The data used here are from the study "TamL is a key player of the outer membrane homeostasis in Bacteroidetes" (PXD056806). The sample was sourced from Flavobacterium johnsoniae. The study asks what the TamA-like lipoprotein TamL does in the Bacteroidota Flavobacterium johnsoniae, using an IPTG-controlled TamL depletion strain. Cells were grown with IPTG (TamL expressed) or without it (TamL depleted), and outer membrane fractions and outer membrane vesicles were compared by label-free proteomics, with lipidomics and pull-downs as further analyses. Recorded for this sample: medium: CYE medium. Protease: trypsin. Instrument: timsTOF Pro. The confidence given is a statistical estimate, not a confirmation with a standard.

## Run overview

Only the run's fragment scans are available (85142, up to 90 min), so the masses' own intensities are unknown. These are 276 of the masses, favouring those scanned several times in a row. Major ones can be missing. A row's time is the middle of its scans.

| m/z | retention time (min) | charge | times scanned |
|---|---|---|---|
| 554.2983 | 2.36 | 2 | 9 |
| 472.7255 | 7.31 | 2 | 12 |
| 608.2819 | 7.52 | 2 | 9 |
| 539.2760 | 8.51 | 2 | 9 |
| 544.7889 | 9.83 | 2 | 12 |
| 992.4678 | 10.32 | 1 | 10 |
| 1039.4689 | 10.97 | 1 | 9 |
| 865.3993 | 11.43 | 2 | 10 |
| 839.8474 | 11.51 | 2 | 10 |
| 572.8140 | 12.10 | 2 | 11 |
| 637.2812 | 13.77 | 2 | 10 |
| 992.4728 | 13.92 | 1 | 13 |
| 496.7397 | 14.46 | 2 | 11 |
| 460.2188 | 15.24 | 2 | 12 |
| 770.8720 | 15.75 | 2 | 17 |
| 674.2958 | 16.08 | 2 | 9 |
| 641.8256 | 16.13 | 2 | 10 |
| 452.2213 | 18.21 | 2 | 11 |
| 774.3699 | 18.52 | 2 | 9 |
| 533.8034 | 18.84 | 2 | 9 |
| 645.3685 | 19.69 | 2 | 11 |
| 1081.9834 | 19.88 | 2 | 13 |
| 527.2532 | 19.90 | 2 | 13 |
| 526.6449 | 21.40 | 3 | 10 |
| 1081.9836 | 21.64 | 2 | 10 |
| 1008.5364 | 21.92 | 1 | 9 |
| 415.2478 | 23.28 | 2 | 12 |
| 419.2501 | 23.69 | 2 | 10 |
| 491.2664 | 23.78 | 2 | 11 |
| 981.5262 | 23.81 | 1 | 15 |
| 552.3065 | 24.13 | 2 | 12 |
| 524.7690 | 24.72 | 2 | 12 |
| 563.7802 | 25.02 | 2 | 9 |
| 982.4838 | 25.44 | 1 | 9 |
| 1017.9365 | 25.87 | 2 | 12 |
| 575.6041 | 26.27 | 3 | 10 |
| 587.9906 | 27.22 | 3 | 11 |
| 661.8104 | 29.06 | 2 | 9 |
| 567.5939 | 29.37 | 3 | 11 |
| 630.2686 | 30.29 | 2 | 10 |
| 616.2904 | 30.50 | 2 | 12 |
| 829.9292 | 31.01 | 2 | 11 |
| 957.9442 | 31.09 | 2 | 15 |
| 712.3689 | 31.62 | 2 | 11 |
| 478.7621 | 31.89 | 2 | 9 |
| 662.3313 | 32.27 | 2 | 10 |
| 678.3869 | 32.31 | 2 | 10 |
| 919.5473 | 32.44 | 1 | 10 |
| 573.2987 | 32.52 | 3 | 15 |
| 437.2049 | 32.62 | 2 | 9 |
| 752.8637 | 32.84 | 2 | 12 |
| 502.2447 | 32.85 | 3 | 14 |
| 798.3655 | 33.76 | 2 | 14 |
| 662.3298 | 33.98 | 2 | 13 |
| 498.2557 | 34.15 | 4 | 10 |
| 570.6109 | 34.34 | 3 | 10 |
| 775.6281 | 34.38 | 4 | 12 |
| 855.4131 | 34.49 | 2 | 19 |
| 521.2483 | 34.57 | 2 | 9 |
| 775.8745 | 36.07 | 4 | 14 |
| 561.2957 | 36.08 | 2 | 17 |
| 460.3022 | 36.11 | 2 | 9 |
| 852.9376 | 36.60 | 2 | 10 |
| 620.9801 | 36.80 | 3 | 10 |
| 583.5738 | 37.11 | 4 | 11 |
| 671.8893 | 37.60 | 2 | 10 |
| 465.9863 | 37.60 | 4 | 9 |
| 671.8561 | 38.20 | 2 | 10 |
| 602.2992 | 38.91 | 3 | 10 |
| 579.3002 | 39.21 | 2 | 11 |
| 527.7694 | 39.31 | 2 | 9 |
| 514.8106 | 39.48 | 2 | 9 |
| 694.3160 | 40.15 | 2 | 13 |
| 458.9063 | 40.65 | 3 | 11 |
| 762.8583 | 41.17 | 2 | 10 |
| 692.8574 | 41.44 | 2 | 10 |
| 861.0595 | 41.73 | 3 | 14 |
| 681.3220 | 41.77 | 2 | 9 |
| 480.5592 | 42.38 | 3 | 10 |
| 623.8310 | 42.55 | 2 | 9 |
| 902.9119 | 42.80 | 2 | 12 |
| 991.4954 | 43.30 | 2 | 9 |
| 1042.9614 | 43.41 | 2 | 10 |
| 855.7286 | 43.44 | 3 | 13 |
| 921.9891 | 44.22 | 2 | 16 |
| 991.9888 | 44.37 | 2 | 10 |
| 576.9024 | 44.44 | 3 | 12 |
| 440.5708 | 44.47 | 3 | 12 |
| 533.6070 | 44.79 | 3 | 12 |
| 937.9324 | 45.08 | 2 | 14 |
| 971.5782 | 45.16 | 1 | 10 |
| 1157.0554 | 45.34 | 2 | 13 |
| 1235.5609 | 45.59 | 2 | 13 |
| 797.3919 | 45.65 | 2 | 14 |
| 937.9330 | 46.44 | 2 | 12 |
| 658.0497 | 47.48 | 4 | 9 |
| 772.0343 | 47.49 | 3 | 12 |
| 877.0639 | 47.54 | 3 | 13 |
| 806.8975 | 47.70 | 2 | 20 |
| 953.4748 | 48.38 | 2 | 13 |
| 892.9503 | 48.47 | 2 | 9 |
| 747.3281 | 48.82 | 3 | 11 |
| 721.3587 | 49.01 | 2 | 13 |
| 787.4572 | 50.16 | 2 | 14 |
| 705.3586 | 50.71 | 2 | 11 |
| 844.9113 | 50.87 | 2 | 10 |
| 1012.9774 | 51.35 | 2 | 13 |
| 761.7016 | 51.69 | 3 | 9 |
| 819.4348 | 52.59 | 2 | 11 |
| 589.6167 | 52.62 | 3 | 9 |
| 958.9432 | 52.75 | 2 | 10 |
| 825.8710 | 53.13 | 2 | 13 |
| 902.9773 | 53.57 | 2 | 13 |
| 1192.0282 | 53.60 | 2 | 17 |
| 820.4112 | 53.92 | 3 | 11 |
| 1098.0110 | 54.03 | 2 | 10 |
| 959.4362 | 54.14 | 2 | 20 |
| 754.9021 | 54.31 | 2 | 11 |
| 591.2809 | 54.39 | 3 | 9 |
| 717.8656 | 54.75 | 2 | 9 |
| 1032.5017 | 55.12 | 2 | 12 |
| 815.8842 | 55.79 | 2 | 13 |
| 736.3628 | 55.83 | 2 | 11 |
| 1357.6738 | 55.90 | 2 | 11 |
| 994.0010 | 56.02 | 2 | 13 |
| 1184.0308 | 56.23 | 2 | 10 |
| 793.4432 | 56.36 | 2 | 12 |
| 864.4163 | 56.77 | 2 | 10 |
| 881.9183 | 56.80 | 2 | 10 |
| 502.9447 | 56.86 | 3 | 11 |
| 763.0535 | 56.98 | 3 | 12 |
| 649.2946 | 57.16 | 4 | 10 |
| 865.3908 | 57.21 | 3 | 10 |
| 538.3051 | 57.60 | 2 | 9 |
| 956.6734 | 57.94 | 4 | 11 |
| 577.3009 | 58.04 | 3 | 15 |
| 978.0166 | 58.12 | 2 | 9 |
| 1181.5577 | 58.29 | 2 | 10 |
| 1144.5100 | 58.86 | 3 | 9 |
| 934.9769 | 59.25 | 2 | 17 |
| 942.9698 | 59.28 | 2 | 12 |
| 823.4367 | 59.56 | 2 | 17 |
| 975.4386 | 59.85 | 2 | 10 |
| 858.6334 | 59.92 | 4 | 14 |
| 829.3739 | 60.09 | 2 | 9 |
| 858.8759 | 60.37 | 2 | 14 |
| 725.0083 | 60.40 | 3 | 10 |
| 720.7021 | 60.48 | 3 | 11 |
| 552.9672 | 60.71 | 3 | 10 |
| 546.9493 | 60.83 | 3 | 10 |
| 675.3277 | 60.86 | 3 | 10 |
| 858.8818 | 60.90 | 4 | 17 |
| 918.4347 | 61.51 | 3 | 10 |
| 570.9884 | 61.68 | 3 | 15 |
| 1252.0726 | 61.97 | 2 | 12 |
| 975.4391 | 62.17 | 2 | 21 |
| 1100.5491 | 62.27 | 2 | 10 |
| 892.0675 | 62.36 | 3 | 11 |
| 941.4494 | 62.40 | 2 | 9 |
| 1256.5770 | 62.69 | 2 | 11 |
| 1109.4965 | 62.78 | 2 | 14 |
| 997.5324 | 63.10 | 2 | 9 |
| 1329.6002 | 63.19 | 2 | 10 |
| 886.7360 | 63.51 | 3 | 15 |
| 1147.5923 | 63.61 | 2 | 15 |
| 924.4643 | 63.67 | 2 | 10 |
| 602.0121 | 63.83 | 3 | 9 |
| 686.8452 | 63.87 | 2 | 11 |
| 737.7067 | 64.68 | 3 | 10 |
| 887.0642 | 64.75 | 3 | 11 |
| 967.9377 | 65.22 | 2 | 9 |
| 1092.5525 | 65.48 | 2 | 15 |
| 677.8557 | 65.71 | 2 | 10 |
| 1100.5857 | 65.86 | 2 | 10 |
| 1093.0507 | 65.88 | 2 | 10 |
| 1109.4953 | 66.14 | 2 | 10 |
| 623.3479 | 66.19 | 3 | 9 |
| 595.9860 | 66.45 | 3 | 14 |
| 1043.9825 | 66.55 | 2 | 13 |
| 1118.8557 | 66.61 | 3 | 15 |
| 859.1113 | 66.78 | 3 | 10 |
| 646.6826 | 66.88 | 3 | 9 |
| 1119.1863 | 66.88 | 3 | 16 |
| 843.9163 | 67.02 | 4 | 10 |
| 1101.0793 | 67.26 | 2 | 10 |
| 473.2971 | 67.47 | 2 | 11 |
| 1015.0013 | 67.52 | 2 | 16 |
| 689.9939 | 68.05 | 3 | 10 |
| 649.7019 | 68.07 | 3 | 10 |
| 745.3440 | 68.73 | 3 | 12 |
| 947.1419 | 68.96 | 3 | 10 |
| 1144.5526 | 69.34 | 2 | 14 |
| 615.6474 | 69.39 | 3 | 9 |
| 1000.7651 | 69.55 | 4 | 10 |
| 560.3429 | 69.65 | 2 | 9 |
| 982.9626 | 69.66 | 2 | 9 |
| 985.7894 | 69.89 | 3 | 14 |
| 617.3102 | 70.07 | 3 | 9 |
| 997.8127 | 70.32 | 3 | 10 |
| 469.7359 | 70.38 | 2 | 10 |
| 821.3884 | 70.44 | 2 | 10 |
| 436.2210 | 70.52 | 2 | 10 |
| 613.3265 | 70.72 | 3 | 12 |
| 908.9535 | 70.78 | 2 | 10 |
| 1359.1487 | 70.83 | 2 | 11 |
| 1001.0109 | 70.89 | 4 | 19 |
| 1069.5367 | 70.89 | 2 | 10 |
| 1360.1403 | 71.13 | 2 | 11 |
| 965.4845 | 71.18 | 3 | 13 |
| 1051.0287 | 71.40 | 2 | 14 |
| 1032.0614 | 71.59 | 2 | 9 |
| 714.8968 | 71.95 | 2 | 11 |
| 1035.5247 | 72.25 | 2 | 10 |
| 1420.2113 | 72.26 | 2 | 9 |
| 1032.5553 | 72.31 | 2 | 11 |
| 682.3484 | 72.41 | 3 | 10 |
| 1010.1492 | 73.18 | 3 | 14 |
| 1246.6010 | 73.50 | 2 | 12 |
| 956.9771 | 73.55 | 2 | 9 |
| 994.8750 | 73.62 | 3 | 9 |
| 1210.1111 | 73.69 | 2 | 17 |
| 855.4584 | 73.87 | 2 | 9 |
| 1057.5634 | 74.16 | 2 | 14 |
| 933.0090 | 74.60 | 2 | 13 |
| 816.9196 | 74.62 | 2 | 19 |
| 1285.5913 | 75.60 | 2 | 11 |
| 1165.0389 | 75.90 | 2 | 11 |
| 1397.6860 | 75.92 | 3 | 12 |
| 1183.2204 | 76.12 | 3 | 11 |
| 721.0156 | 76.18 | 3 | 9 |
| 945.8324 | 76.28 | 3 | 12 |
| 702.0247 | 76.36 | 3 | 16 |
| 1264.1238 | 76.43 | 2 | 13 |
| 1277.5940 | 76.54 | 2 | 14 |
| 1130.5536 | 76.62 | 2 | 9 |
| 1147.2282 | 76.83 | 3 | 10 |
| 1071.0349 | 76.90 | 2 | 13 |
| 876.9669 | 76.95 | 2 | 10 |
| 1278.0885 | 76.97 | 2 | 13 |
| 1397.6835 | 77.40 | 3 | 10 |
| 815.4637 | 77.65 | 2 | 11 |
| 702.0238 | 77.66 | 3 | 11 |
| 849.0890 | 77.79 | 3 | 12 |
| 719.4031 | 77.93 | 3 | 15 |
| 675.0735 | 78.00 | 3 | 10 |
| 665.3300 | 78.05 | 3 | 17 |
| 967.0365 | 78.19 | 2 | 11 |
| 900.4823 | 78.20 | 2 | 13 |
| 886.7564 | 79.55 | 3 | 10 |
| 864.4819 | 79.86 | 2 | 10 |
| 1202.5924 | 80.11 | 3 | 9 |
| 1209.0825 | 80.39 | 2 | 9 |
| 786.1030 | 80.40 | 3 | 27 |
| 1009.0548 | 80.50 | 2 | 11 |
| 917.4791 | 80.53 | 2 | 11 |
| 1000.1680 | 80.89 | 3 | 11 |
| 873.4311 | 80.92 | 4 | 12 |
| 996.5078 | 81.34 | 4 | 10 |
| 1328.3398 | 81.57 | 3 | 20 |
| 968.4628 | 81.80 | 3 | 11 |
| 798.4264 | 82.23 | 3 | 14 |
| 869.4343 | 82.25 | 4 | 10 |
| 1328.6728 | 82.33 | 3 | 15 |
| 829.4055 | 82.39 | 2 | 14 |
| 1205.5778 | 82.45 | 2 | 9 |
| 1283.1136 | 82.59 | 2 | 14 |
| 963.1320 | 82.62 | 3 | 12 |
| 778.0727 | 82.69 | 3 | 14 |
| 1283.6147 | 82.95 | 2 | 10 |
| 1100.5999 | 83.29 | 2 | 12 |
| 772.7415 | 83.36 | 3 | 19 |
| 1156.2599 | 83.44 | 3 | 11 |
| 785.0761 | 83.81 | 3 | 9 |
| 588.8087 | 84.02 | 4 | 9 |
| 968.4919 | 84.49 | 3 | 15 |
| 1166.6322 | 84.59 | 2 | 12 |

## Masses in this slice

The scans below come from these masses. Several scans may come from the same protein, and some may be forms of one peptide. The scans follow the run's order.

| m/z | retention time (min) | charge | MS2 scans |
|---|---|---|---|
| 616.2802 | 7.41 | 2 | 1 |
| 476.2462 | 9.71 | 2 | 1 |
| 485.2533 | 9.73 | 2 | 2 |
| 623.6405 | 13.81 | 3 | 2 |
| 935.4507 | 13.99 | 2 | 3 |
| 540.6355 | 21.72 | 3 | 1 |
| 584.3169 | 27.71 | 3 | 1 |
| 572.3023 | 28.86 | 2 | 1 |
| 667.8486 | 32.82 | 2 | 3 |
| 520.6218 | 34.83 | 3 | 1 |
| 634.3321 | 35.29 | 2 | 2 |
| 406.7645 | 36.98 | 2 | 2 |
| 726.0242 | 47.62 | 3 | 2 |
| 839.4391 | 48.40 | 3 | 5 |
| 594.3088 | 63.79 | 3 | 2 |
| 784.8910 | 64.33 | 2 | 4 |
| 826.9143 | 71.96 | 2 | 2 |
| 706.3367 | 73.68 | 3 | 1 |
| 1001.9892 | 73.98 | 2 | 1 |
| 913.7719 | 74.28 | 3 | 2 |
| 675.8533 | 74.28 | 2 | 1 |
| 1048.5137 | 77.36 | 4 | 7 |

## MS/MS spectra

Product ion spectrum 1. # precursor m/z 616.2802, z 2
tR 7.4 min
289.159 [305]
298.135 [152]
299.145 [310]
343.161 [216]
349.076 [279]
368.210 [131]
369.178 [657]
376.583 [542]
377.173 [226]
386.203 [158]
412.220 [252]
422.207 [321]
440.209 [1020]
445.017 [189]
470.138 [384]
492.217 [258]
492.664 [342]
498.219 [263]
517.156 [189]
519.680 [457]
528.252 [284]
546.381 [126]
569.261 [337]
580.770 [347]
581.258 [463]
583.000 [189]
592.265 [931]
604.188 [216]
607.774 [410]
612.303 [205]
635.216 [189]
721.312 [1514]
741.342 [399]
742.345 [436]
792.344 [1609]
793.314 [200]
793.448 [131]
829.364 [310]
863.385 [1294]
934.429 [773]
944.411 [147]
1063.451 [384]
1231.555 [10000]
Rank 1: APEAAAETSN[Deamidated]GGR
P(correct): 95%
Source protein: Dihydrolipoamide acetyltransferase component of pyruvate dehydrogenase complex (Fjoh_1552, A5FJN7)
Interpreted peaks:
* 1231.555 = precursor
* 792.344 = y8
* 721.312 = y7
* 863.385 = y9
* 440.209 = b5
* 592.265 = y6
* 934.429 = y10
* 369.178 = b4
* 607.774 = precursor-17^2+
* 741.342 = b8
* 1063.451 = y11
* 580.770 = y12^2+
* 422.207 = b5-18
* 289.159 = y3
* 412.220 = a5
* 343.161 = internal-EAAA
* 298.135 = b3

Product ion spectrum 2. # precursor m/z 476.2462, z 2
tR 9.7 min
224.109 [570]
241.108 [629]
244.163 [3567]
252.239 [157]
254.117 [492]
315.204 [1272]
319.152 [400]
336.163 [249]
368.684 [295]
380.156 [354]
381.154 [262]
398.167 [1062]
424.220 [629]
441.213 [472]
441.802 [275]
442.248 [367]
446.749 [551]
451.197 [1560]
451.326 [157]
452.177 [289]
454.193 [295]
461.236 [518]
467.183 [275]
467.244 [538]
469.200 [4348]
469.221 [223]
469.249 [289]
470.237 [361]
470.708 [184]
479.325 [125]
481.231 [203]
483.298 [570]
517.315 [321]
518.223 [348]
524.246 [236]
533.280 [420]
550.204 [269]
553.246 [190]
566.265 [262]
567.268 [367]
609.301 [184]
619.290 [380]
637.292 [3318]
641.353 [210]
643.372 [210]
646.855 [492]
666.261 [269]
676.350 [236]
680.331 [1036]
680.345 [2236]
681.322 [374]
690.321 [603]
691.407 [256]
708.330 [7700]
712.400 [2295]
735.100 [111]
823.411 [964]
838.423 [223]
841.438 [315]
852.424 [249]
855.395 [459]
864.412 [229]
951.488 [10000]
Rank 1: QE[Dehydrated]ASAPAAPK
P(correct): 75%
Source protein: Dihydrolipoamide acetyltransferase component of pyruvate dehydrogenase complex (Fjoh_1552, A5FJN7), if the peptide is right
Interpreted peaks:
* 951.488 = precursor
* 708.330 = b8
* 469.200 = b5
* 244.163 = y2
* 637.292 = b7
* 712.400 = y8
* 451.197 = b5-18
* 315.204 = y3
* 398.167 = b4
* 680.331 = a8
* 690.321 = b8-18
* 483.298 = y5
* 467.244 = precursor-18^2+
* 619.290 = b7-18
* 380.156 = b4-18
* 452.177 = b5-17
* 566.265 = b6
* 641.353 = y7
* 609.301 = a7

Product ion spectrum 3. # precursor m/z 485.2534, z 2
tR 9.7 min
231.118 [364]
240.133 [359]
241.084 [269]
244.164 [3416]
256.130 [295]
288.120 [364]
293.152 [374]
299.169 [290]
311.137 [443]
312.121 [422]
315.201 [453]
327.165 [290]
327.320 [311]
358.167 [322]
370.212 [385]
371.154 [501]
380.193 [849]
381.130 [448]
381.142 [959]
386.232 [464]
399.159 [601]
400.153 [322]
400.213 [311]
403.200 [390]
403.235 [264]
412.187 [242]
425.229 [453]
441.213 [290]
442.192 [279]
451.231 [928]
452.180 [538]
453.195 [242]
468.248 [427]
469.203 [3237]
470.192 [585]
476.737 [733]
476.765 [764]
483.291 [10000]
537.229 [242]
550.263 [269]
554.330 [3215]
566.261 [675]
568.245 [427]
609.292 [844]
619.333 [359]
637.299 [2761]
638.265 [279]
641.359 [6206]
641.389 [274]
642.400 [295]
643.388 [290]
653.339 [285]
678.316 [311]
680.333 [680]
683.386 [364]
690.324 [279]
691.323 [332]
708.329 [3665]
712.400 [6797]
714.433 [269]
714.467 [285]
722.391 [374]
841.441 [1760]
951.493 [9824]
Rank 1: QEASAPAAPK
P(correct): 99%
Source protein: Dihydrolipoamide acetyltransferase component of pyruvate dehydrogenase complex (Fjoh_1552, A5FJN7)
Interpreted peaks:
* 483.291 = y5
* 712.400 = y8
* 641.359 = y7
* 708.329 = b8-18
* 244.164 = y2
* 469.203 = b5-18
* 554.330 = y6
* 637.299 = b7-18
* 841.441 = y9
* 476.737 = precursor-17^2+
* 566.261 = b6-18
* 399.159 = b4-17
* 470.192 = b5-17
* 386.232 = y4
* 315.201 = y3
* 311.137 = b3-18
* 312.121 = b3-17
* 288.120 = internal-EAS
* 240.133 = internal-APA
* 256.130 = internal-SAP
* 327.165 = internal-ASAP
* 241.084 = b2-17

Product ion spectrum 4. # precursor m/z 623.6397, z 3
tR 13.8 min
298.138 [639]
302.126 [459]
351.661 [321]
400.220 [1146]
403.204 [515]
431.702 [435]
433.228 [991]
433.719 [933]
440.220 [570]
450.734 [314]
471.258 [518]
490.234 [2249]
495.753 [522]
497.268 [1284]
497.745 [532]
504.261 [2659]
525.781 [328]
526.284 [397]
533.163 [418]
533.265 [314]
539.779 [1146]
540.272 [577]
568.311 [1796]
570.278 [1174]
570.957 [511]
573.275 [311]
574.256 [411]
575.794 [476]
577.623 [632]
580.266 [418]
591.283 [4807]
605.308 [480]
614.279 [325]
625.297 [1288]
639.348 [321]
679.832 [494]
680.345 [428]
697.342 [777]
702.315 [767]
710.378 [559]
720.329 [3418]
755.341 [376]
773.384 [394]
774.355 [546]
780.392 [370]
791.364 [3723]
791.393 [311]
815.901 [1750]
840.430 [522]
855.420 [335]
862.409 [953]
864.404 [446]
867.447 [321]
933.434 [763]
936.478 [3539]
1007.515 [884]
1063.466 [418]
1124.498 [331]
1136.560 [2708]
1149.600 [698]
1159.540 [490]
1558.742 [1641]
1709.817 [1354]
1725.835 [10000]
Rank 1: AAPAAEKAPEAAAETSNGGR
P(correct): 99%
Source protein: Dihydrolipoamide acetyltransferase component of pyruvate dehydrogenase complex (Fjoh_1552, A5FJN7)
Interpreted peaks:
* 591.283 = y6
* 791.364 = y8
* 936.478 = b10
* 720.329 = y7
* 504.261 = b11^2+
* 490.234 = y5
* 568.311 = internal-PAAEKA
* 1558.742 = y16
* 1709.817 = y18-17
* 497.268 = internal-PAAEK
* 400.220 = internal-AAEK
* 539.779 = b12^2+
* 862.409 = y9
* 1007.515 = b11
* 702.315 = y7-18
* 933.434 = y10
* 1149.600 = b13
* 298.138 = internal-APE
* 710.378 = b8
* 495.753 = b11-17^2+
* 403.204 = y4
* 679.832 = y14^2+
* 1159.540 = y12
* 431.702 = y9^2+
* 580.266 = y12^2+
* 574.256 = y6-17
* 855.420 = y18-17^2+
* 351.661 = y7-18^2+
* 639.348 = b7
* 573.275 = y6-18

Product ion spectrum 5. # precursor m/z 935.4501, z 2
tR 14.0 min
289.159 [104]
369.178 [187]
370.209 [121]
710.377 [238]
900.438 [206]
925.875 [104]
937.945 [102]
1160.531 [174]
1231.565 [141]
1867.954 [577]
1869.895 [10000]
Rank 1: AAPAAEKAPEAAAETSN[Deamidated]GGR
P(correct): 55%
Source protein: Dihydrolipoamide acetyltransferase component of pyruvate dehydrogenase complex (Fjoh_1552, A5FJN7), if the peptide is right
Interpreted peaks:
* 1869.895 = precursor
* 710.377 = b8
* 1160.531 = y12
* 1231.565 = y13
* 289.159 = y3

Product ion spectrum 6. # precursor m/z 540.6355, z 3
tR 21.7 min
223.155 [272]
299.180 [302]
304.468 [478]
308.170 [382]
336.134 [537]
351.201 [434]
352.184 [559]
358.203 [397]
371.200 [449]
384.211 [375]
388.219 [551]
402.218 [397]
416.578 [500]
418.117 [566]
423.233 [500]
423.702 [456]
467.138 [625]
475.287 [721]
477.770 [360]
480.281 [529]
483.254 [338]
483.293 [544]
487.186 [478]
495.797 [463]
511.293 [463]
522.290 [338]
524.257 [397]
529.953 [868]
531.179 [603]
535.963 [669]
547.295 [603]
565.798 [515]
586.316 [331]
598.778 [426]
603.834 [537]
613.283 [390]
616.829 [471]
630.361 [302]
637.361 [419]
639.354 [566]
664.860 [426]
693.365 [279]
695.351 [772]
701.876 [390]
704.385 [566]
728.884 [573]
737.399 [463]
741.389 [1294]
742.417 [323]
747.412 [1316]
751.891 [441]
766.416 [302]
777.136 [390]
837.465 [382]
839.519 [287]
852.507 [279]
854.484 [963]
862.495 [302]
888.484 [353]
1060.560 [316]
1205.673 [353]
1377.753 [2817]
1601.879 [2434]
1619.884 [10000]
Rank 1: KNTALTHIHESLGAK
P(correct): 99%
Source protein: Aminomethyltransferase (gcvT, A0A1M7BDJ6)
Interpreted peaks:
* 1619.884 = precursor
* 1377.753 = y13
* 741.389 = y7
* 854.484 = y8
* 475.287 = y5
* 728.884 = b14-17^2+
* 616.829 = b11^2+
* 511.293 = b5-17
* 737.399 = b14^2+
* 371.200 = y7^2+
* 664.860 = b12-17^2+
* 701.876 = b13^2+
* 1205.673 = y11
* 586.316 = y6-18
* 766.416 = b7
* 862.495 = b8-17
* 693.365 = b13-17^2+

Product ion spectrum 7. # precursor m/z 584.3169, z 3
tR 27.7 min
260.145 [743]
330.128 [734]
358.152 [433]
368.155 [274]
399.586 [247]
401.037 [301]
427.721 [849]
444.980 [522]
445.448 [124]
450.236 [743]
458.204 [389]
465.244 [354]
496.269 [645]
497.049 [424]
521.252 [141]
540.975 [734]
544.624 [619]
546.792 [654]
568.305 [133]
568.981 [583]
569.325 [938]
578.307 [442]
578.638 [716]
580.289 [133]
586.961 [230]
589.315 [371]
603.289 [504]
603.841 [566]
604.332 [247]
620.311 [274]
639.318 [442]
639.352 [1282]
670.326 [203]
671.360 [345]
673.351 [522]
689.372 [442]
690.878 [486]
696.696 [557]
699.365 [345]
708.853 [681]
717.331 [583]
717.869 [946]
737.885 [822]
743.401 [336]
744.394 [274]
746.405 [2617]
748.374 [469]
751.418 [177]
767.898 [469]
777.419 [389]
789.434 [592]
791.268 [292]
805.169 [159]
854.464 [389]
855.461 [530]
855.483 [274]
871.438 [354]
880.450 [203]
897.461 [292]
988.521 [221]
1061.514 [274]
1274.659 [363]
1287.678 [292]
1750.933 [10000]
Rank 1: MKNTALTHIHESLGAK
P(correct): 90%
Source protein: Aminomethyltransferase (gcvT, A0A1M7BDJ6)
Interpreted peaks:
* 1750.933 = precursor
* 746.405 = y14^2+
* 737.885 = y14-17^2+
* 260.145 = b2
* 578.638 = precursor-17^3+
* 546.792 = y10^2+
* 496.269 = y9^2+
* 578.307 = precursor-18^3+
* 689.372 = y13^2+
* 458.204 = b4-17
* 854.464 = y8
* 897.461 = b8
* 604.332 = y6
* 880.450 = b8-17

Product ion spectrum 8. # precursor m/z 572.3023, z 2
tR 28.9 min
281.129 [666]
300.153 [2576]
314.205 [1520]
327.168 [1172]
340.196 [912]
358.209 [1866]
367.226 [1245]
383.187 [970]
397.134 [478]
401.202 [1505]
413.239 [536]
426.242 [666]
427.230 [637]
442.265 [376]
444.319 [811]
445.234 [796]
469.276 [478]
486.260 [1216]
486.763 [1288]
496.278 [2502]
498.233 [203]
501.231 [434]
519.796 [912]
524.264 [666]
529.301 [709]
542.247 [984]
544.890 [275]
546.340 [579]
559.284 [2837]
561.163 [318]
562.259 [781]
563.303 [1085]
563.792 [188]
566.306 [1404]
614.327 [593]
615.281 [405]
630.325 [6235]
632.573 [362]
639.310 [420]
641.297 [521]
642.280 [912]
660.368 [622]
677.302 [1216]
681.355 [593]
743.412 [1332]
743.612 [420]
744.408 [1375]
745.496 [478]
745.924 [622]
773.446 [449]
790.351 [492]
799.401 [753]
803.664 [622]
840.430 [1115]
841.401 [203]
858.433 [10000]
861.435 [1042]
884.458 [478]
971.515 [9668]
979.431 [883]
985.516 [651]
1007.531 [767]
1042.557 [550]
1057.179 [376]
Rank 1: TALDLANSPNK
P(correct): 99%
Source protein: Putative hemolysin (SAMN05444388_103410, A0A1M5LBY7)
Interpreted peaks:
* 858.433 = y8
* 971.515 = y9
* 630.325 = y6
* 559.284 = y5
* 300.153 = internal-ALD
* 496.278 = b5-18
* 358.209 = y3
* 401.202 = b4
* 743.412 = y7
* 486.763 = y9^2+ iso1
* 486.260 = y9^2+
* 840.430 = y8-18
* 563.303 = precursor-18^2+
* 542.247 = y5-17
* 383.187 = b4-18
* 340.196 = y3-18
* 445.234 = y4
* 427.230 = y4-18
* 681.355 = b7-18
* 1042.557 = y10
* 413.239 = internal-ALDL
* 841.401 = y8-17
* 563.792 = precursor-17^2+

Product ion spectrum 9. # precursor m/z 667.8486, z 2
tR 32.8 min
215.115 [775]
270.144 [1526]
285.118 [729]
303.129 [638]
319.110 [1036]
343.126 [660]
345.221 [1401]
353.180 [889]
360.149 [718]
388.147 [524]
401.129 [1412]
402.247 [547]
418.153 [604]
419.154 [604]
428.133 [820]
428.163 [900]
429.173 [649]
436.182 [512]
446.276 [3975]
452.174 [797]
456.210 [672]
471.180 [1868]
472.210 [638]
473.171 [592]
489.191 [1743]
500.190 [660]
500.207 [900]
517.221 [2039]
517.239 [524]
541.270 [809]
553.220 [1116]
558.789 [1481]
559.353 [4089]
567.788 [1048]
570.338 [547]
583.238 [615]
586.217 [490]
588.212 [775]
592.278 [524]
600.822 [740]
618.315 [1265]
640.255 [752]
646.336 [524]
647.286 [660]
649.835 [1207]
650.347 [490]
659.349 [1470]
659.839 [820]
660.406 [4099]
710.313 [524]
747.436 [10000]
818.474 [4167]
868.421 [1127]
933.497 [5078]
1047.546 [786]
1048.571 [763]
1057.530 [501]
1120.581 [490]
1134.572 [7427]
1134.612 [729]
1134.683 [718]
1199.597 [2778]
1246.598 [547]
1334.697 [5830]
Rank 1: VTSNDASTLTIGR
P(correct): 99%
Source protein: Aminomethyltransferase (gcvT, A0A1M7BDJ6)
Interpreted peaks:
* 747.436 = y7
* 1134.572 = y11
* 1334.697 = precursor
* 933.497 = y9
* 818.474 = y8
* 660.406 = y6
* 559.353 = y5
* 446.276 = y4
* 517.221 = b5
* 270.144 = b3-18
* 558.789 = y11-18^2+
* 659.349 = precursor-17^2+
* 345.221 = y3
* 618.315 = y12^2+
* 567.788 = y11^2+
* 500.207 = b5-17
* 1047.546 = y10
* 215.115 = y2-17
* 285.118 = internal-TSN-18
* 303.129 = internal-TSN
* 418.153 = internal-TSND
* 388.147 = internal-SNDA

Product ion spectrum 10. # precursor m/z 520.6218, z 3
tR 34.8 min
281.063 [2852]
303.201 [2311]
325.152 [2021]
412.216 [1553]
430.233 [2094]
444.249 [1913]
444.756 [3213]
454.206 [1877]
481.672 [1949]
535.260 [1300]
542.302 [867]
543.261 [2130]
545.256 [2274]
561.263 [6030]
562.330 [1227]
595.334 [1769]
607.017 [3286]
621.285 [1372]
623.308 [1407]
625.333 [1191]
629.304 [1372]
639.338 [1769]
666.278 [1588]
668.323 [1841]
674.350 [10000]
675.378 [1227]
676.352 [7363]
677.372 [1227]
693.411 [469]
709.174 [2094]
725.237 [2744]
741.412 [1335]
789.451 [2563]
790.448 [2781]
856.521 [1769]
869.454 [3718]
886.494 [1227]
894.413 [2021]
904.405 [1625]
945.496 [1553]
Rank 1: KSVDMLPLNADKTK
P(correct): 90%
Source protein: Putative hemolysin (SAMN05444388_103410, A0A1M5LBY7)
Interpreted peaks:
* 674.350 = b6
* 676.352 = y6
* 561.263 = b5
* 869.454 = y8-17
* 789.451 = y7
* 543.261 = b5-18
* 430.233 = b4
* 639.338 = internal-PLNADK
* 412.216 = b4-18
* 562.330 = y5
* 886.494 = y8

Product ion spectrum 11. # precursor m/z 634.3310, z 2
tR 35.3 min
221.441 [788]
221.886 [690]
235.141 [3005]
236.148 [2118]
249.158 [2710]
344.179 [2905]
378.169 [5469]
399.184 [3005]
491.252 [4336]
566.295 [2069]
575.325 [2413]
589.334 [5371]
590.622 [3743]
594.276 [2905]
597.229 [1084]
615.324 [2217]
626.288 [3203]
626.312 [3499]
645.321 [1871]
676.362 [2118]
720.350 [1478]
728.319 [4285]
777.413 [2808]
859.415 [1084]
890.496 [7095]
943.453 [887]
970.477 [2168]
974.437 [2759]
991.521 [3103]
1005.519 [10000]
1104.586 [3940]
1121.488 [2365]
Rank 1: YVDLTSNQSIK
P(correct): 99%
Source protein: Putative tail fiber protein gp53-like C-terminal domain-containing protein (Fjoh_2057, A5FI81)
Interpreted peaks:
* 1005.519 = y9
* 890.496 = y8
* 378.169 = b3
* 589.334 = y5
* 491.252 = b4
* 1104.586 = y10
* 235.141 = a2
* 777.413 = y7
* 676.362 = y6

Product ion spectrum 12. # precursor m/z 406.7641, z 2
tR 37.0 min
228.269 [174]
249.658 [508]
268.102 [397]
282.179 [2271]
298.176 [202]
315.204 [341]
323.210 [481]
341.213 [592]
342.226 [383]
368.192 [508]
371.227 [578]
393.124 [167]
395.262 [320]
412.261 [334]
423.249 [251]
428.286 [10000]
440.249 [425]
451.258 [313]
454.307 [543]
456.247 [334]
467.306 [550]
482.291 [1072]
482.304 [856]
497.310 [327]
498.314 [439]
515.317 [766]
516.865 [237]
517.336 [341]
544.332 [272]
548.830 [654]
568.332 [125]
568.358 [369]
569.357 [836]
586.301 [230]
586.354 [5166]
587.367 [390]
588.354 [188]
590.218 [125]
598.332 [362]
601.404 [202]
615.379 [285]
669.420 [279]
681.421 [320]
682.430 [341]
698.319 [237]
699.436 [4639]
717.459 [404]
Rank 1: ILASPLAK
P(correct): 99%
Source protein: Dihydrolipoamide acetyltransferase component of pyruvate dehydrogenase complex (Fjoh_1552, A5FJN7)
Interpreted peaks:
* 428.286 = y4
* 586.354 = y6
* 699.436 = y7
* 282.179 = internal-PLA
* 482.291 = b5
* 515.317 = y5
* 341.213 = y7-18^2+
* 497.310 = y5-18
* 681.421 = y7-18
* 298.176 = internal-SPL

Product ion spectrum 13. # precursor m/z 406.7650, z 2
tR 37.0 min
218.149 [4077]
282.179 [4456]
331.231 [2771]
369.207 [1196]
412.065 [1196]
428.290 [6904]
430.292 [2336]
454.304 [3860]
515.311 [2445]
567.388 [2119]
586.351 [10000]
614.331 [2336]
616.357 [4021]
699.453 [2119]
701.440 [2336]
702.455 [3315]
The same precursor as scan 12 and at about the same time. Shared peaks include scan 12's y4, y5 and y6.
Rank 1: ILASPLAK
P(correct): 99%
Source protein: Dihydrolipoamide acetyltransferase component of pyruvate dehydrogenase complex (Fjoh_1552, A5FJN7)
Interpreted peaks:
* 586.351 = y6
* 428.290 = y4
* 282.179 = internal-PLA
* 218.149 = y2
* 331.231 = y3
* 515.311 = y5
* 699.453 = y7

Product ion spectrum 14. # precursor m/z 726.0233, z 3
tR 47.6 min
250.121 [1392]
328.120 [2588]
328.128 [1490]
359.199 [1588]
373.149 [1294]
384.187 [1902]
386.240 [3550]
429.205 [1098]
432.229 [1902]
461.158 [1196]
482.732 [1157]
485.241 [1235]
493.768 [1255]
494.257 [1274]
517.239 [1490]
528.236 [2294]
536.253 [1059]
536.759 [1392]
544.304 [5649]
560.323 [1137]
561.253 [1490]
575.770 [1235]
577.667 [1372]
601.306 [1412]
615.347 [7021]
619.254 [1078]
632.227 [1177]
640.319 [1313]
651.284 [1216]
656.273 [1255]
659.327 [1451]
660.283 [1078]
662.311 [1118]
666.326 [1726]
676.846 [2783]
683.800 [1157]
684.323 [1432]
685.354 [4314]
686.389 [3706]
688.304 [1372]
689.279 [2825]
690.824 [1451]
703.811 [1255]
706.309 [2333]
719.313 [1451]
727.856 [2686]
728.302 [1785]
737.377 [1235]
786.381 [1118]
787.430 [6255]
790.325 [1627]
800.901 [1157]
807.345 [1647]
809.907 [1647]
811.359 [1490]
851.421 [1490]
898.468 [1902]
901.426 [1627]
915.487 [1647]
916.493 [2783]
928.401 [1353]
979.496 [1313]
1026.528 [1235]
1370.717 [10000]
Rank 1: SDIENFTPSAQAQTAASAPAAK
P(correct): 90%
Source protein: Dihydrolipoamide acetyltransferase component of pyruvate dehydrogenase complex (Fjoh_1552, A5FJN7)
Interpreted peaks:
* 615.347 = y7
* 787.430 = y9
* 544.304 = y6
* 685.354 = y15^2+
* 686.389 = y8
* 386.240 = y4
* 689.279 = b6-17
* 676.846 = y15-17^2+
* 706.309 = b6
* 384.187 = internal-PSAQ
* 898.468 = y10-17
* 807.345 = b7
* 915.487 = y10
* 790.325 = b7-17
* 688.304 = b6-18
* 493.768 = y11^2+
* 800.901 = y17-17^2+

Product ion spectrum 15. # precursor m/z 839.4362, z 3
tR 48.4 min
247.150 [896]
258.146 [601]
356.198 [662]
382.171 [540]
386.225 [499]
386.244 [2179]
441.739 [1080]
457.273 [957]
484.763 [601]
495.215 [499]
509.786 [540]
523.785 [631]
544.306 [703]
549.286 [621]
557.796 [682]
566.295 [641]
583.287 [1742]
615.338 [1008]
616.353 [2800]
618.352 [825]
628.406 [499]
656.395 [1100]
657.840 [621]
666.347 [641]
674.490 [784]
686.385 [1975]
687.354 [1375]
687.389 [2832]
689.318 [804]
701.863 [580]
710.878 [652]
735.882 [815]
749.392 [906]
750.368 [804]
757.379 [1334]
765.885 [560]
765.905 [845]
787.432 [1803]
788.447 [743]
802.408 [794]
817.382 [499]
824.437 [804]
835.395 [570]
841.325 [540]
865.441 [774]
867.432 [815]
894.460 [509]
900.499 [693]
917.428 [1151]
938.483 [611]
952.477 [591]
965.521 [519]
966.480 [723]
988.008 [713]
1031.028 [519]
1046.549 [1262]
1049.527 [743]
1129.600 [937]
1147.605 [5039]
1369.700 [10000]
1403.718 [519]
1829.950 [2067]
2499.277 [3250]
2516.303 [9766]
Relative to scan 14, this peptide measures about 340.24 Da heavier. Shared peaks include scan 14's y4, y6, y7, y8 and y9. Moved by the same mass: scan 14's b6 to 1046.549 (b9 here), b7 to 1147.605 (b10 here).
Rank 1: IVKSDIENFTPSAQAQTAASAPAAK
P(correct): 99%
Source protein: Dihydrolipoamide acetyltransferase component of pyruvate dehydrogenase complex (Fjoh_1552, A5FJN7)
Interpreted peaks:
* 1369.700 = y15
* 2516.303 = precursor
* 1147.605 = b10
* 386.244 = y4
* 686.385 = y8
* 787.432 = y9
* 583.287 = internal-PSAQAQ
* 757.379 = b14-17^2+
* 1046.549 = b9
* 656.395 = b6
* 441.739 = b8-17^2+
* 615.338 = y7
* 457.273 = y5
* 1129.600 = b10-18
* 735.882 = y16^2+
* 865.441 = b16^2+
* 544.306 = y6
* 557.796 = y12^2+
* 666.347 = b12^2+
* 523.785 = b9^2+
* 549.286 = y12-17^2+
* 657.840 = b12-17^2+
* 484.763 = y11-18^2+
* 701.863 = b13^2+
* 765.885 = b14^2+
* 628.406 = a6

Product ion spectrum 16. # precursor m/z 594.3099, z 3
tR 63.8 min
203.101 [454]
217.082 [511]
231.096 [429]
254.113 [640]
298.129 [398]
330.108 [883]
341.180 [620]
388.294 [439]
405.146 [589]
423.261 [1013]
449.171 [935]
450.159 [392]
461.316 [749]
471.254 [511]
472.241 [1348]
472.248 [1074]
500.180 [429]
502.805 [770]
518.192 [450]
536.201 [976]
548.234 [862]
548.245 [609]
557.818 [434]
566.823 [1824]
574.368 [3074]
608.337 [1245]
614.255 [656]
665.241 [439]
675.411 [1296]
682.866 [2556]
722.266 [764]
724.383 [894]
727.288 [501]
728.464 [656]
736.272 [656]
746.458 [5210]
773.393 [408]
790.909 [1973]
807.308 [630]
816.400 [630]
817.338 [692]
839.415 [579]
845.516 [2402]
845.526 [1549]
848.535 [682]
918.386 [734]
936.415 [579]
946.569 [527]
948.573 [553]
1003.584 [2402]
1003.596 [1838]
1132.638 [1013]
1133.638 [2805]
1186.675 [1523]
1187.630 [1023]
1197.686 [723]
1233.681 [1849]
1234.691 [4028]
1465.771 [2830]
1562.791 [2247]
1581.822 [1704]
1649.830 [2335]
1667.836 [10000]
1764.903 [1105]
Rank 1: LSDTMTEGTVATWLKK
P(correct): 99%
Source protein: Dihydrolipoamide acetyltransferase component of pyruvate dehydrogenase complex (Fjoh_1552, A5FJN7)
Interpreted peaks:
* 1667.836 = y15
* 746.458 = y6
* 574.368 = y4
* 1465.771 = y13
* 682.866 = y12^2+
* 1649.830 = y15-18
* 1562.791 = y14-18
* 790.909 = y14^2+
* 1233.681 = y11
* 1003.596 = y9
* 566.823 = y10^2+
* 845.526 = y7
* 675.411 = y5
* 608.337 = y11-18^2+
* 423.261 = y7^2+
* 1132.638 = y10
* 449.171 = internal-DTMT
* 724.383 = y13-18^2+
* 548.234 = b5
* 918.386 = b9-18
* 817.338 = b8-18
* 936.415 = b9
* 946.569 = y8
* 217.082 = internal-DT
* 203.101 = internal-TE-28
* 388.294 = y3
* 557.818 = y10-18^2+
* 231.096 = internal-TE

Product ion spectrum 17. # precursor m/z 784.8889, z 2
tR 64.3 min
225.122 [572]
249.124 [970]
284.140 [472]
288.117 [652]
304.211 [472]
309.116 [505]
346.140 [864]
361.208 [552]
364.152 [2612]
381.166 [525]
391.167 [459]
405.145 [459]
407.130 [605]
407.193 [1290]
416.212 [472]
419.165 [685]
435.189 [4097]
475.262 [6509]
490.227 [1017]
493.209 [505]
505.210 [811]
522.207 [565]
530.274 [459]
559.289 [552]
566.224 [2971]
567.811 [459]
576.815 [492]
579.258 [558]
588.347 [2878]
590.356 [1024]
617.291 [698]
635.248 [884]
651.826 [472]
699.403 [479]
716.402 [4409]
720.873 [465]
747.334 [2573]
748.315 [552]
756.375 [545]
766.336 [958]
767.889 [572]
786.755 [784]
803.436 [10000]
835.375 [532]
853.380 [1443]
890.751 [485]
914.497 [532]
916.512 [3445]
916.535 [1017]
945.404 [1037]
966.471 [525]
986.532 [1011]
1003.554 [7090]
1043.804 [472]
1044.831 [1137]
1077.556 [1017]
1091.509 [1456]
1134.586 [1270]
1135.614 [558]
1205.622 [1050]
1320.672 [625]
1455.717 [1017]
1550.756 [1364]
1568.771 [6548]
Rank 1: FTDAMSLSQIGGSVR
P(correct): 99%
Source protein: Dihydrolipoamide acetyltransferase component of pyruvate dehydrogenase complex (Fjoh_1552, A5FJN7)
Interpreted peaks:
* 803.436 = y8
* 1003.554 = y10
* 1568.771 = precursor
* 475.262 = y5
* 716.402 = y7
* 435.189 = b4
* 916.512 = y9
* 566.224 = b5
* 588.347 = y6
* 364.152 = b3
* 853.380 = b8
* 407.193 = a4
* 1134.586 = y11
* 1205.622 = y12
* 986.532 = y10-17
* 249.124 = b2
* 766.336 = b7
* 635.248 = b6-18
* 346.140 = b3-18
* 288.117 = internal-TDA
* 1320.672 = y13
* 559.289 = y11-17^2+
* 835.375 = b8-18
* 416.212 = internal-SLSQ
* 651.826 = y13-18^2+
* 405.145 = internal-DAMS
* 567.811 = y11^2+

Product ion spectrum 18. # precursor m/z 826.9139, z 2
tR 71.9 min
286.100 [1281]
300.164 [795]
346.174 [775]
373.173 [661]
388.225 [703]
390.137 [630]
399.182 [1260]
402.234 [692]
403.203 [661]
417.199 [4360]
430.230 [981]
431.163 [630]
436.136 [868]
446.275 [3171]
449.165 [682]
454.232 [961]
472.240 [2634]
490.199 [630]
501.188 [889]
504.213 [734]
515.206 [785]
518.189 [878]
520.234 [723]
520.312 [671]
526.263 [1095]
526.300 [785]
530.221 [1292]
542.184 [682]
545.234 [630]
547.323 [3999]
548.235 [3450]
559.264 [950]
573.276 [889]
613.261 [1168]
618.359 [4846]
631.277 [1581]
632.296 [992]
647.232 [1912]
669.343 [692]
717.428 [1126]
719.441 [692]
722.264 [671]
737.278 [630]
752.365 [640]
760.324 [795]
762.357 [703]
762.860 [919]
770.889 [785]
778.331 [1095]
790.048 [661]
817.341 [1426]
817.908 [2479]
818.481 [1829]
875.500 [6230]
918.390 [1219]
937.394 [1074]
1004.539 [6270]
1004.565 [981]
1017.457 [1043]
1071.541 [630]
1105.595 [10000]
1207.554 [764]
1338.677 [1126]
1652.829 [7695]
Compared with scan 16, the neutral mass is about 128.09 Da lighter. Shared peaks include scan 16's b5. Shifted by that mass: that scan's y4 to 446.275 (y3 here), y5 to 547.323 (y4 here), y6 to 618.359 (y5 here), y7 to 717.428 (y6 here), y8 to 818.481 (y7 here).
Rank 1: LSDTMTEGTVATWLK
P(correct): 99%
Source protein: Dihydrolipoamide acetyltransferase component of pyruvate dehydrogenase complex (Fjoh_1552, A5FJN7)
Interpreted peaks:
* 1105.595 = y10
* 1652.829 = precursor
* 1004.539 = y9
* 875.500 = y8
* 618.359 = y5
* 417.199 = b4
* 547.323 = y4
* 548.235 = b5
* 446.275 = y3
* 817.908 = precursor-18^2+
* 818.481 = y7
* 631.277 = b6-18
* 817.341 = b8-18
* 530.221 = b5-18
* 399.182 = b4-18
* 918.390 = b9-18
* 717.428 = y6
* 778.331 = b7
* 1017.457 = b10-18
* 760.324 = b7-18
* 1207.554 = b12
* 669.343 = y12^2+

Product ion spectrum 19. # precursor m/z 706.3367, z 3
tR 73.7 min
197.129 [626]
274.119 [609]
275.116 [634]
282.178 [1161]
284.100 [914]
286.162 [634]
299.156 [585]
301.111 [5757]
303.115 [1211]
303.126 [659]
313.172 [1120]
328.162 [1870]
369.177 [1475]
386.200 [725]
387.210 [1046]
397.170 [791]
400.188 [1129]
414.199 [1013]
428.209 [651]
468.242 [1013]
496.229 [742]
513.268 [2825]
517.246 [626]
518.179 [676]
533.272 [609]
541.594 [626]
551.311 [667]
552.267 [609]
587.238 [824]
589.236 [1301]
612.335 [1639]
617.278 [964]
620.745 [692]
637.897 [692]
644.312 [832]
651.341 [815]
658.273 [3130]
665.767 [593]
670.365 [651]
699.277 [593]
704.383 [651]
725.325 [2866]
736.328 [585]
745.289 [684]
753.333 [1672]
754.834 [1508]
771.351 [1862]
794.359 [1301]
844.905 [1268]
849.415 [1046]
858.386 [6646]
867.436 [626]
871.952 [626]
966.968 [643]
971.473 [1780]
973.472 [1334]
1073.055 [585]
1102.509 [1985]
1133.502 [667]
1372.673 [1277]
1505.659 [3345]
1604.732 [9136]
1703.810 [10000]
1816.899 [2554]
Rank 1: N[Deamidated]GQIVVGNTMMLSLAC[Carbamidomethyl]DHR
P(correct): 55%
Competing matches: NGQ[Deamidated]IVVGNTMMLSLAC[Carbamidomethyl]DHR - 45%
Source protein: Dihydrolipoamide acetyltransferase component of pyruvate dehydrogenase complex (Fjoh_1552, A5FJN7)
Interpreted peaks (top candidate):
* 1703.810 = y15
* 1604.732 = y14
* 858.386 = y7
* 301.111 = b3
* 1505.659 = y13
* 658.273 = y5
* 513.268 = b5
* 1816.899 = y16
* 1102.509 = y9
* 771.351 = y6
* 971.473 = y8
* 753.333 = y13^2+
* 612.335 = b6
* 794.359 = y14-17^2+
* 414.199 = b4
* 617.278 = y10^2+
* 587.238 = y4
* 651.341 = b7-18
* 397.170 = b4-17
* 386.200 = a4
* 867.436 = b9-17

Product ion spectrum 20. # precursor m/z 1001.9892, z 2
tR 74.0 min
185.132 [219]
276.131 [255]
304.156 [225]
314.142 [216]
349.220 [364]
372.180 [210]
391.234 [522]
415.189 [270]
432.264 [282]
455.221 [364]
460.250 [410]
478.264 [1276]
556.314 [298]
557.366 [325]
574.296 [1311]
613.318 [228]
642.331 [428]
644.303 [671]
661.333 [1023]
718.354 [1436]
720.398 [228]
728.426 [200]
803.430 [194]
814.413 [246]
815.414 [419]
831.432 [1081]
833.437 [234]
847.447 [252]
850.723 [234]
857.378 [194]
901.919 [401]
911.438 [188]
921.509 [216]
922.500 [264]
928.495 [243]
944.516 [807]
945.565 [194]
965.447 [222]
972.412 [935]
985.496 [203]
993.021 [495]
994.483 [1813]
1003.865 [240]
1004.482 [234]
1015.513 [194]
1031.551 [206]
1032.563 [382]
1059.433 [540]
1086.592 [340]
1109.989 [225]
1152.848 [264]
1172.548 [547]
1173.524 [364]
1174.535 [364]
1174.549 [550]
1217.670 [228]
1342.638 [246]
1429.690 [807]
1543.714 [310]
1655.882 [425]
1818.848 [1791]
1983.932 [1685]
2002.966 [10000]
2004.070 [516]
Rank 1: AIFQNSGILSGNC[Carbamidomethyl]YSPFK
P(correct): 99%
Source protein: Putative tail fiber protein gp53-like C-terminal domain-containing protein (Fjoh_2057, A5FI81)
Interpreted peaks:
* 2002.966 = precursor
* 1818.848 = y16
* 718.354 = b7
* 574.296 = b5
* 478.264 = y4
* 831.432 = b8
* 661.333 = b6
* 972.412 = y8
* 944.516 = b9
* 1429.690 = y13
* 644.303 = b6-17
* 1172.548 = y10
* 391.234 = y3
* 460.250 = b4
* 1543.714 = y14
* 814.413 = b8-17
* 1342.638 = y12
* 185.132 = b2
* 1031.551 = b10

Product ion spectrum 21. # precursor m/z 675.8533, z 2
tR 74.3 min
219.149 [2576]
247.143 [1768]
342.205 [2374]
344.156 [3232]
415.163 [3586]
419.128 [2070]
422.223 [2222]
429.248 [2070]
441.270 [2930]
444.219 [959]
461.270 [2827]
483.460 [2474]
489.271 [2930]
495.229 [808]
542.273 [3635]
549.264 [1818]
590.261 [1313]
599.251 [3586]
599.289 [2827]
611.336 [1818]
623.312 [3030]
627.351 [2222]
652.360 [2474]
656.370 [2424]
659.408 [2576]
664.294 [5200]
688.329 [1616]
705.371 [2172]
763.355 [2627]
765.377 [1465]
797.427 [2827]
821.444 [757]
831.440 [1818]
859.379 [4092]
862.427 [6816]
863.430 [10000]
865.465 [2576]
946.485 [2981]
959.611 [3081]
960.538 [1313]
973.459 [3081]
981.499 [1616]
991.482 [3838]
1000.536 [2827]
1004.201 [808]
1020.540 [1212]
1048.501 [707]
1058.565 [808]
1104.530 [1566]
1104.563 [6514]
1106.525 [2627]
Rank 1: FVLEVVDMDGVK
P(correct): 99%
Source protein: Putative hemolysin (SAMN05444388_103410, A0A1M5LBY7)
Interpreted peaks:
* 862.427 = y8
* 1104.563 = y10
* 664.294 = y6
* 991.482 = y9
* 973.459 = y9-18
* 441.270 = internal-VLEV
* 489.271 = b4
* 461.270 = a4
* 763.355 = y7
* 219.149 = a2
* 549.264 = y5
* 247.143 = b2
* 1048.501 = b9

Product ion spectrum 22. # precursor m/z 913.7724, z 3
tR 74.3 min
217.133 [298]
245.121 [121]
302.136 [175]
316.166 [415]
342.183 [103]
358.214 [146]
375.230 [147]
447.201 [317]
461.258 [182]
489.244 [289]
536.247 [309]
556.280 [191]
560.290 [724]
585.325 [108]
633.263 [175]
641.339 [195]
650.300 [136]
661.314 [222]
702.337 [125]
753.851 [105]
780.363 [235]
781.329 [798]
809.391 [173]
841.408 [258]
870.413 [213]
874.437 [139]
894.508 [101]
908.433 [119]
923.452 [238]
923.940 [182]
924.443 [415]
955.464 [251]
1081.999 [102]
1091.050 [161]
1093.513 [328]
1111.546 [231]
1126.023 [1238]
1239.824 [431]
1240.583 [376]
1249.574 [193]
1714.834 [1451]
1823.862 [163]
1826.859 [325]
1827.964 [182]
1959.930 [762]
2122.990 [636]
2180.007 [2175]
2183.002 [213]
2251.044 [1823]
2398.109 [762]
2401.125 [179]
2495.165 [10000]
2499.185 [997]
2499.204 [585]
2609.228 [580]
Rank 1: MLPFAGYNMPITYEGVNAEHETVR
P(correct): 99%
Source protein: Aminomethyltransferase (gcvT, A0A1M7BDJ6)
Interpreted peaks:
* 2495.165 = y22
* 2180.007 = y19
* 2251.044 = y20
* 1714.834 = y15
* 1126.023 = y20^2+
* 1959.930 = y17
* 2398.109 = y21
* 560.290 = b5
* 2122.990 = y18
* 316.166 = internal-PFA
* 1240.583 = y11
* 536.247 = internal-PFAGY
* 217.133 = a2
* 489.244 = b4
* 841.408 = y7
* 955.464 = y8
* 923.452 = y16^2+
* 780.363 = b7
* 1111.546 = y10
* 661.314 = internal-PITYEG
* 641.339 = y5
* 556.280 = y10^2+
* 461.258 = a4
* 809.391 = y14^2+
* 375.230 = y3
* 358.214 = y3-17
* 702.337 = y12^2+
* 342.183 = b3
* 1081.999 = y19-17^2+

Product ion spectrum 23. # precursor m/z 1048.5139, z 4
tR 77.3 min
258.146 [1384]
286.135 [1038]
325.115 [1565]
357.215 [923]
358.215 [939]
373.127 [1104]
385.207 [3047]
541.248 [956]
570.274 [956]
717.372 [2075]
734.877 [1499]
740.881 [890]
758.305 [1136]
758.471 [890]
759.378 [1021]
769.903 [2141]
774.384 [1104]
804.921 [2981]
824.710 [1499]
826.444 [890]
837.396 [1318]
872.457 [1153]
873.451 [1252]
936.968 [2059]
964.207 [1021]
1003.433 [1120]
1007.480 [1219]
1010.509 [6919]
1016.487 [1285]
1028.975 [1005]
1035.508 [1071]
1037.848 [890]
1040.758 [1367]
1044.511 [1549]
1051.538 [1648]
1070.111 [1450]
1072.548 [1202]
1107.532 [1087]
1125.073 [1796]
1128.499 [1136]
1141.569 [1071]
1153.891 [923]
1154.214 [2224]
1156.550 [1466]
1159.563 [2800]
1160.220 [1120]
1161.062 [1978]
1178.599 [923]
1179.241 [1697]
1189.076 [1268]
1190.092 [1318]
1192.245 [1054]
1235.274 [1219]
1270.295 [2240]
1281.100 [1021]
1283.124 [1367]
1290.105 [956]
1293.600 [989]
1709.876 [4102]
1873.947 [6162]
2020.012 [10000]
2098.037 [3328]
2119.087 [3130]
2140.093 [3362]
Rank 1: unassigned

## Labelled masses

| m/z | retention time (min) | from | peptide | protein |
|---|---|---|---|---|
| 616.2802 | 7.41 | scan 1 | APEAAAETSN[Deamidated]GGR | Dihydrolipoamide acetyltransferase component of pyruvate dehydrogenase complex (A5FJN7) |
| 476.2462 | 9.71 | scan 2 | QE[Dehydrated]ASAPAAPK (uncertain) | Dihydrolipoamide acetyltransferase component of pyruvate dehydrogenase complex (A5FJN7), if the peptide is right |
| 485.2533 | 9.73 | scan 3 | QEASAPAAPK | Dihydrolipoamide acetyltransferase component of pyruvate dehydrogenase complex (A5FJN7) |
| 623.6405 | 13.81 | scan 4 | AAPAAEKAPEAAAETSNGGR | Dihydrolipoamide acetyltransferase component of pyruvate dehydrogenase complex (A5FJN7) |
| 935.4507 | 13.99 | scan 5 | AAPAAEKAPEAAAETSN[Deamidated]GGR (uncertain) | Dihydrolipoamide acetyltransferase component of pyruvate dehydrogenase complex (A5FJN7), if the peptide is right |
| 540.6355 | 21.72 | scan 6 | KNTALTHIHESLGAK | gcvT |
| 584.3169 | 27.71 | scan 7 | MKNTALTHIHESLGAK | gcvT |
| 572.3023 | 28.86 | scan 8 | TALDLANSPNK | Putative hemolysin (A0A1M5LBY7) |
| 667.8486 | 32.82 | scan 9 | VTSNDASTLTIGR | gcvT |
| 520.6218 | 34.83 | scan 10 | KSVDMLPLNADKTK | Putative hemolysin (A0A1M5LBY7) |
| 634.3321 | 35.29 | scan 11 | YVDLTSNQSIK | Putative tail fiber protein gp53-like C-terminal domain-containing protein (A5FI81) |
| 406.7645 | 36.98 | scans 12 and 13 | ILASPLAK | Dihydrolipoamide acetyltransferase component of pyruvate dehydrogenase complex (A5FJN7) |
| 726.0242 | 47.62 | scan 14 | SDIENFTPSAQAQTAASAPAAK | Dihydrolipoamide acetyltransferase component of pyruvate dehydrogenase complex (A5FJN7) |
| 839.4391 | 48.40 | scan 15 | IVKSDIENFTPSAQAQTAASAPAAK | Dihydrolipoamide acetyltransferase component of pyruvate dehydrogenase complex (A5FJN7) |
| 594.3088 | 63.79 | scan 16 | LSDTMTEGTVATWLKK | Dihydrolipoamide acetyltransferase component of pyruvate dehydrogenase complex (A5FJN7) |
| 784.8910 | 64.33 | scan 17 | FTDAMSLSQIGGSVR | Dihydrolipoamide acetyltransferase component of pyruvate dehydrogenase complex (A5FJN7) |
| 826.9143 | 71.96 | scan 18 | LSDTMTEGTVATWLK | Dihydrolipoamide acetyltransferase component of pyruvate dehydrogenase complex (A5FJN7) |
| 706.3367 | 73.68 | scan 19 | N[Deamidated]GQIVVGNTMMLSLAC[Carbamidomethyl]DHR (site uncertain) | Dihydrolipoamide acetyltransferase component of pyruvate dehydrogenase complex (A5FJN7) |
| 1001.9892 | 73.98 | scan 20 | AIFQNSGILSGNC[Carbamidomethyl]YSPFK | Putative tail fiber protein gp53-like C-terminal domain-containing protein (A5FI81) |
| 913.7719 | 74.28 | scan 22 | MLPFAGYNMPITYEGVNAEHETVR | gcvT |
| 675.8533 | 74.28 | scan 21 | FVLEVVDMDGVK | Putative hemolysin (A0A1M5LBY7) |
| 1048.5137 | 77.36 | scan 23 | unlabelled | - |

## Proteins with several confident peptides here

- Scans 1, 3, 4, 12, 13, 14, 15, 16, 17, 18 and 19: 10 peptides of Dihydrolipoamide acetyltransferase component of pyruvate dehydrogenase complex (Fjoh_1552, A5FJN7). These scans cover residues 10-25, 229-256, 278-312, 428-442 and 501-519 of its 545 residues. Scans 2 and 5 may belong here too.
- Scans 6, 7, 9 and 22: 4 peptides of Aminomethyltransferase (gcvT, A0A1M7BDJ6). These scans cover residues 1-40 and 68-80 of its 360 residues.
- Scans 8, 10 and 21: 3 peptides of Putative hemolysin (SAMN05444388_103410, A0A1M5LBY7). These scans cover residues 27-37, 202-215 and 385-396 of its 407 residues.
- Scans 11 and 20: 2 peptides of Putative tail fiber protein gp53-like C-terminal domain-containing protein (Fjoh_2057, A5FI81). These scans cover residues 60-77 and 242-252 of its 381 residues.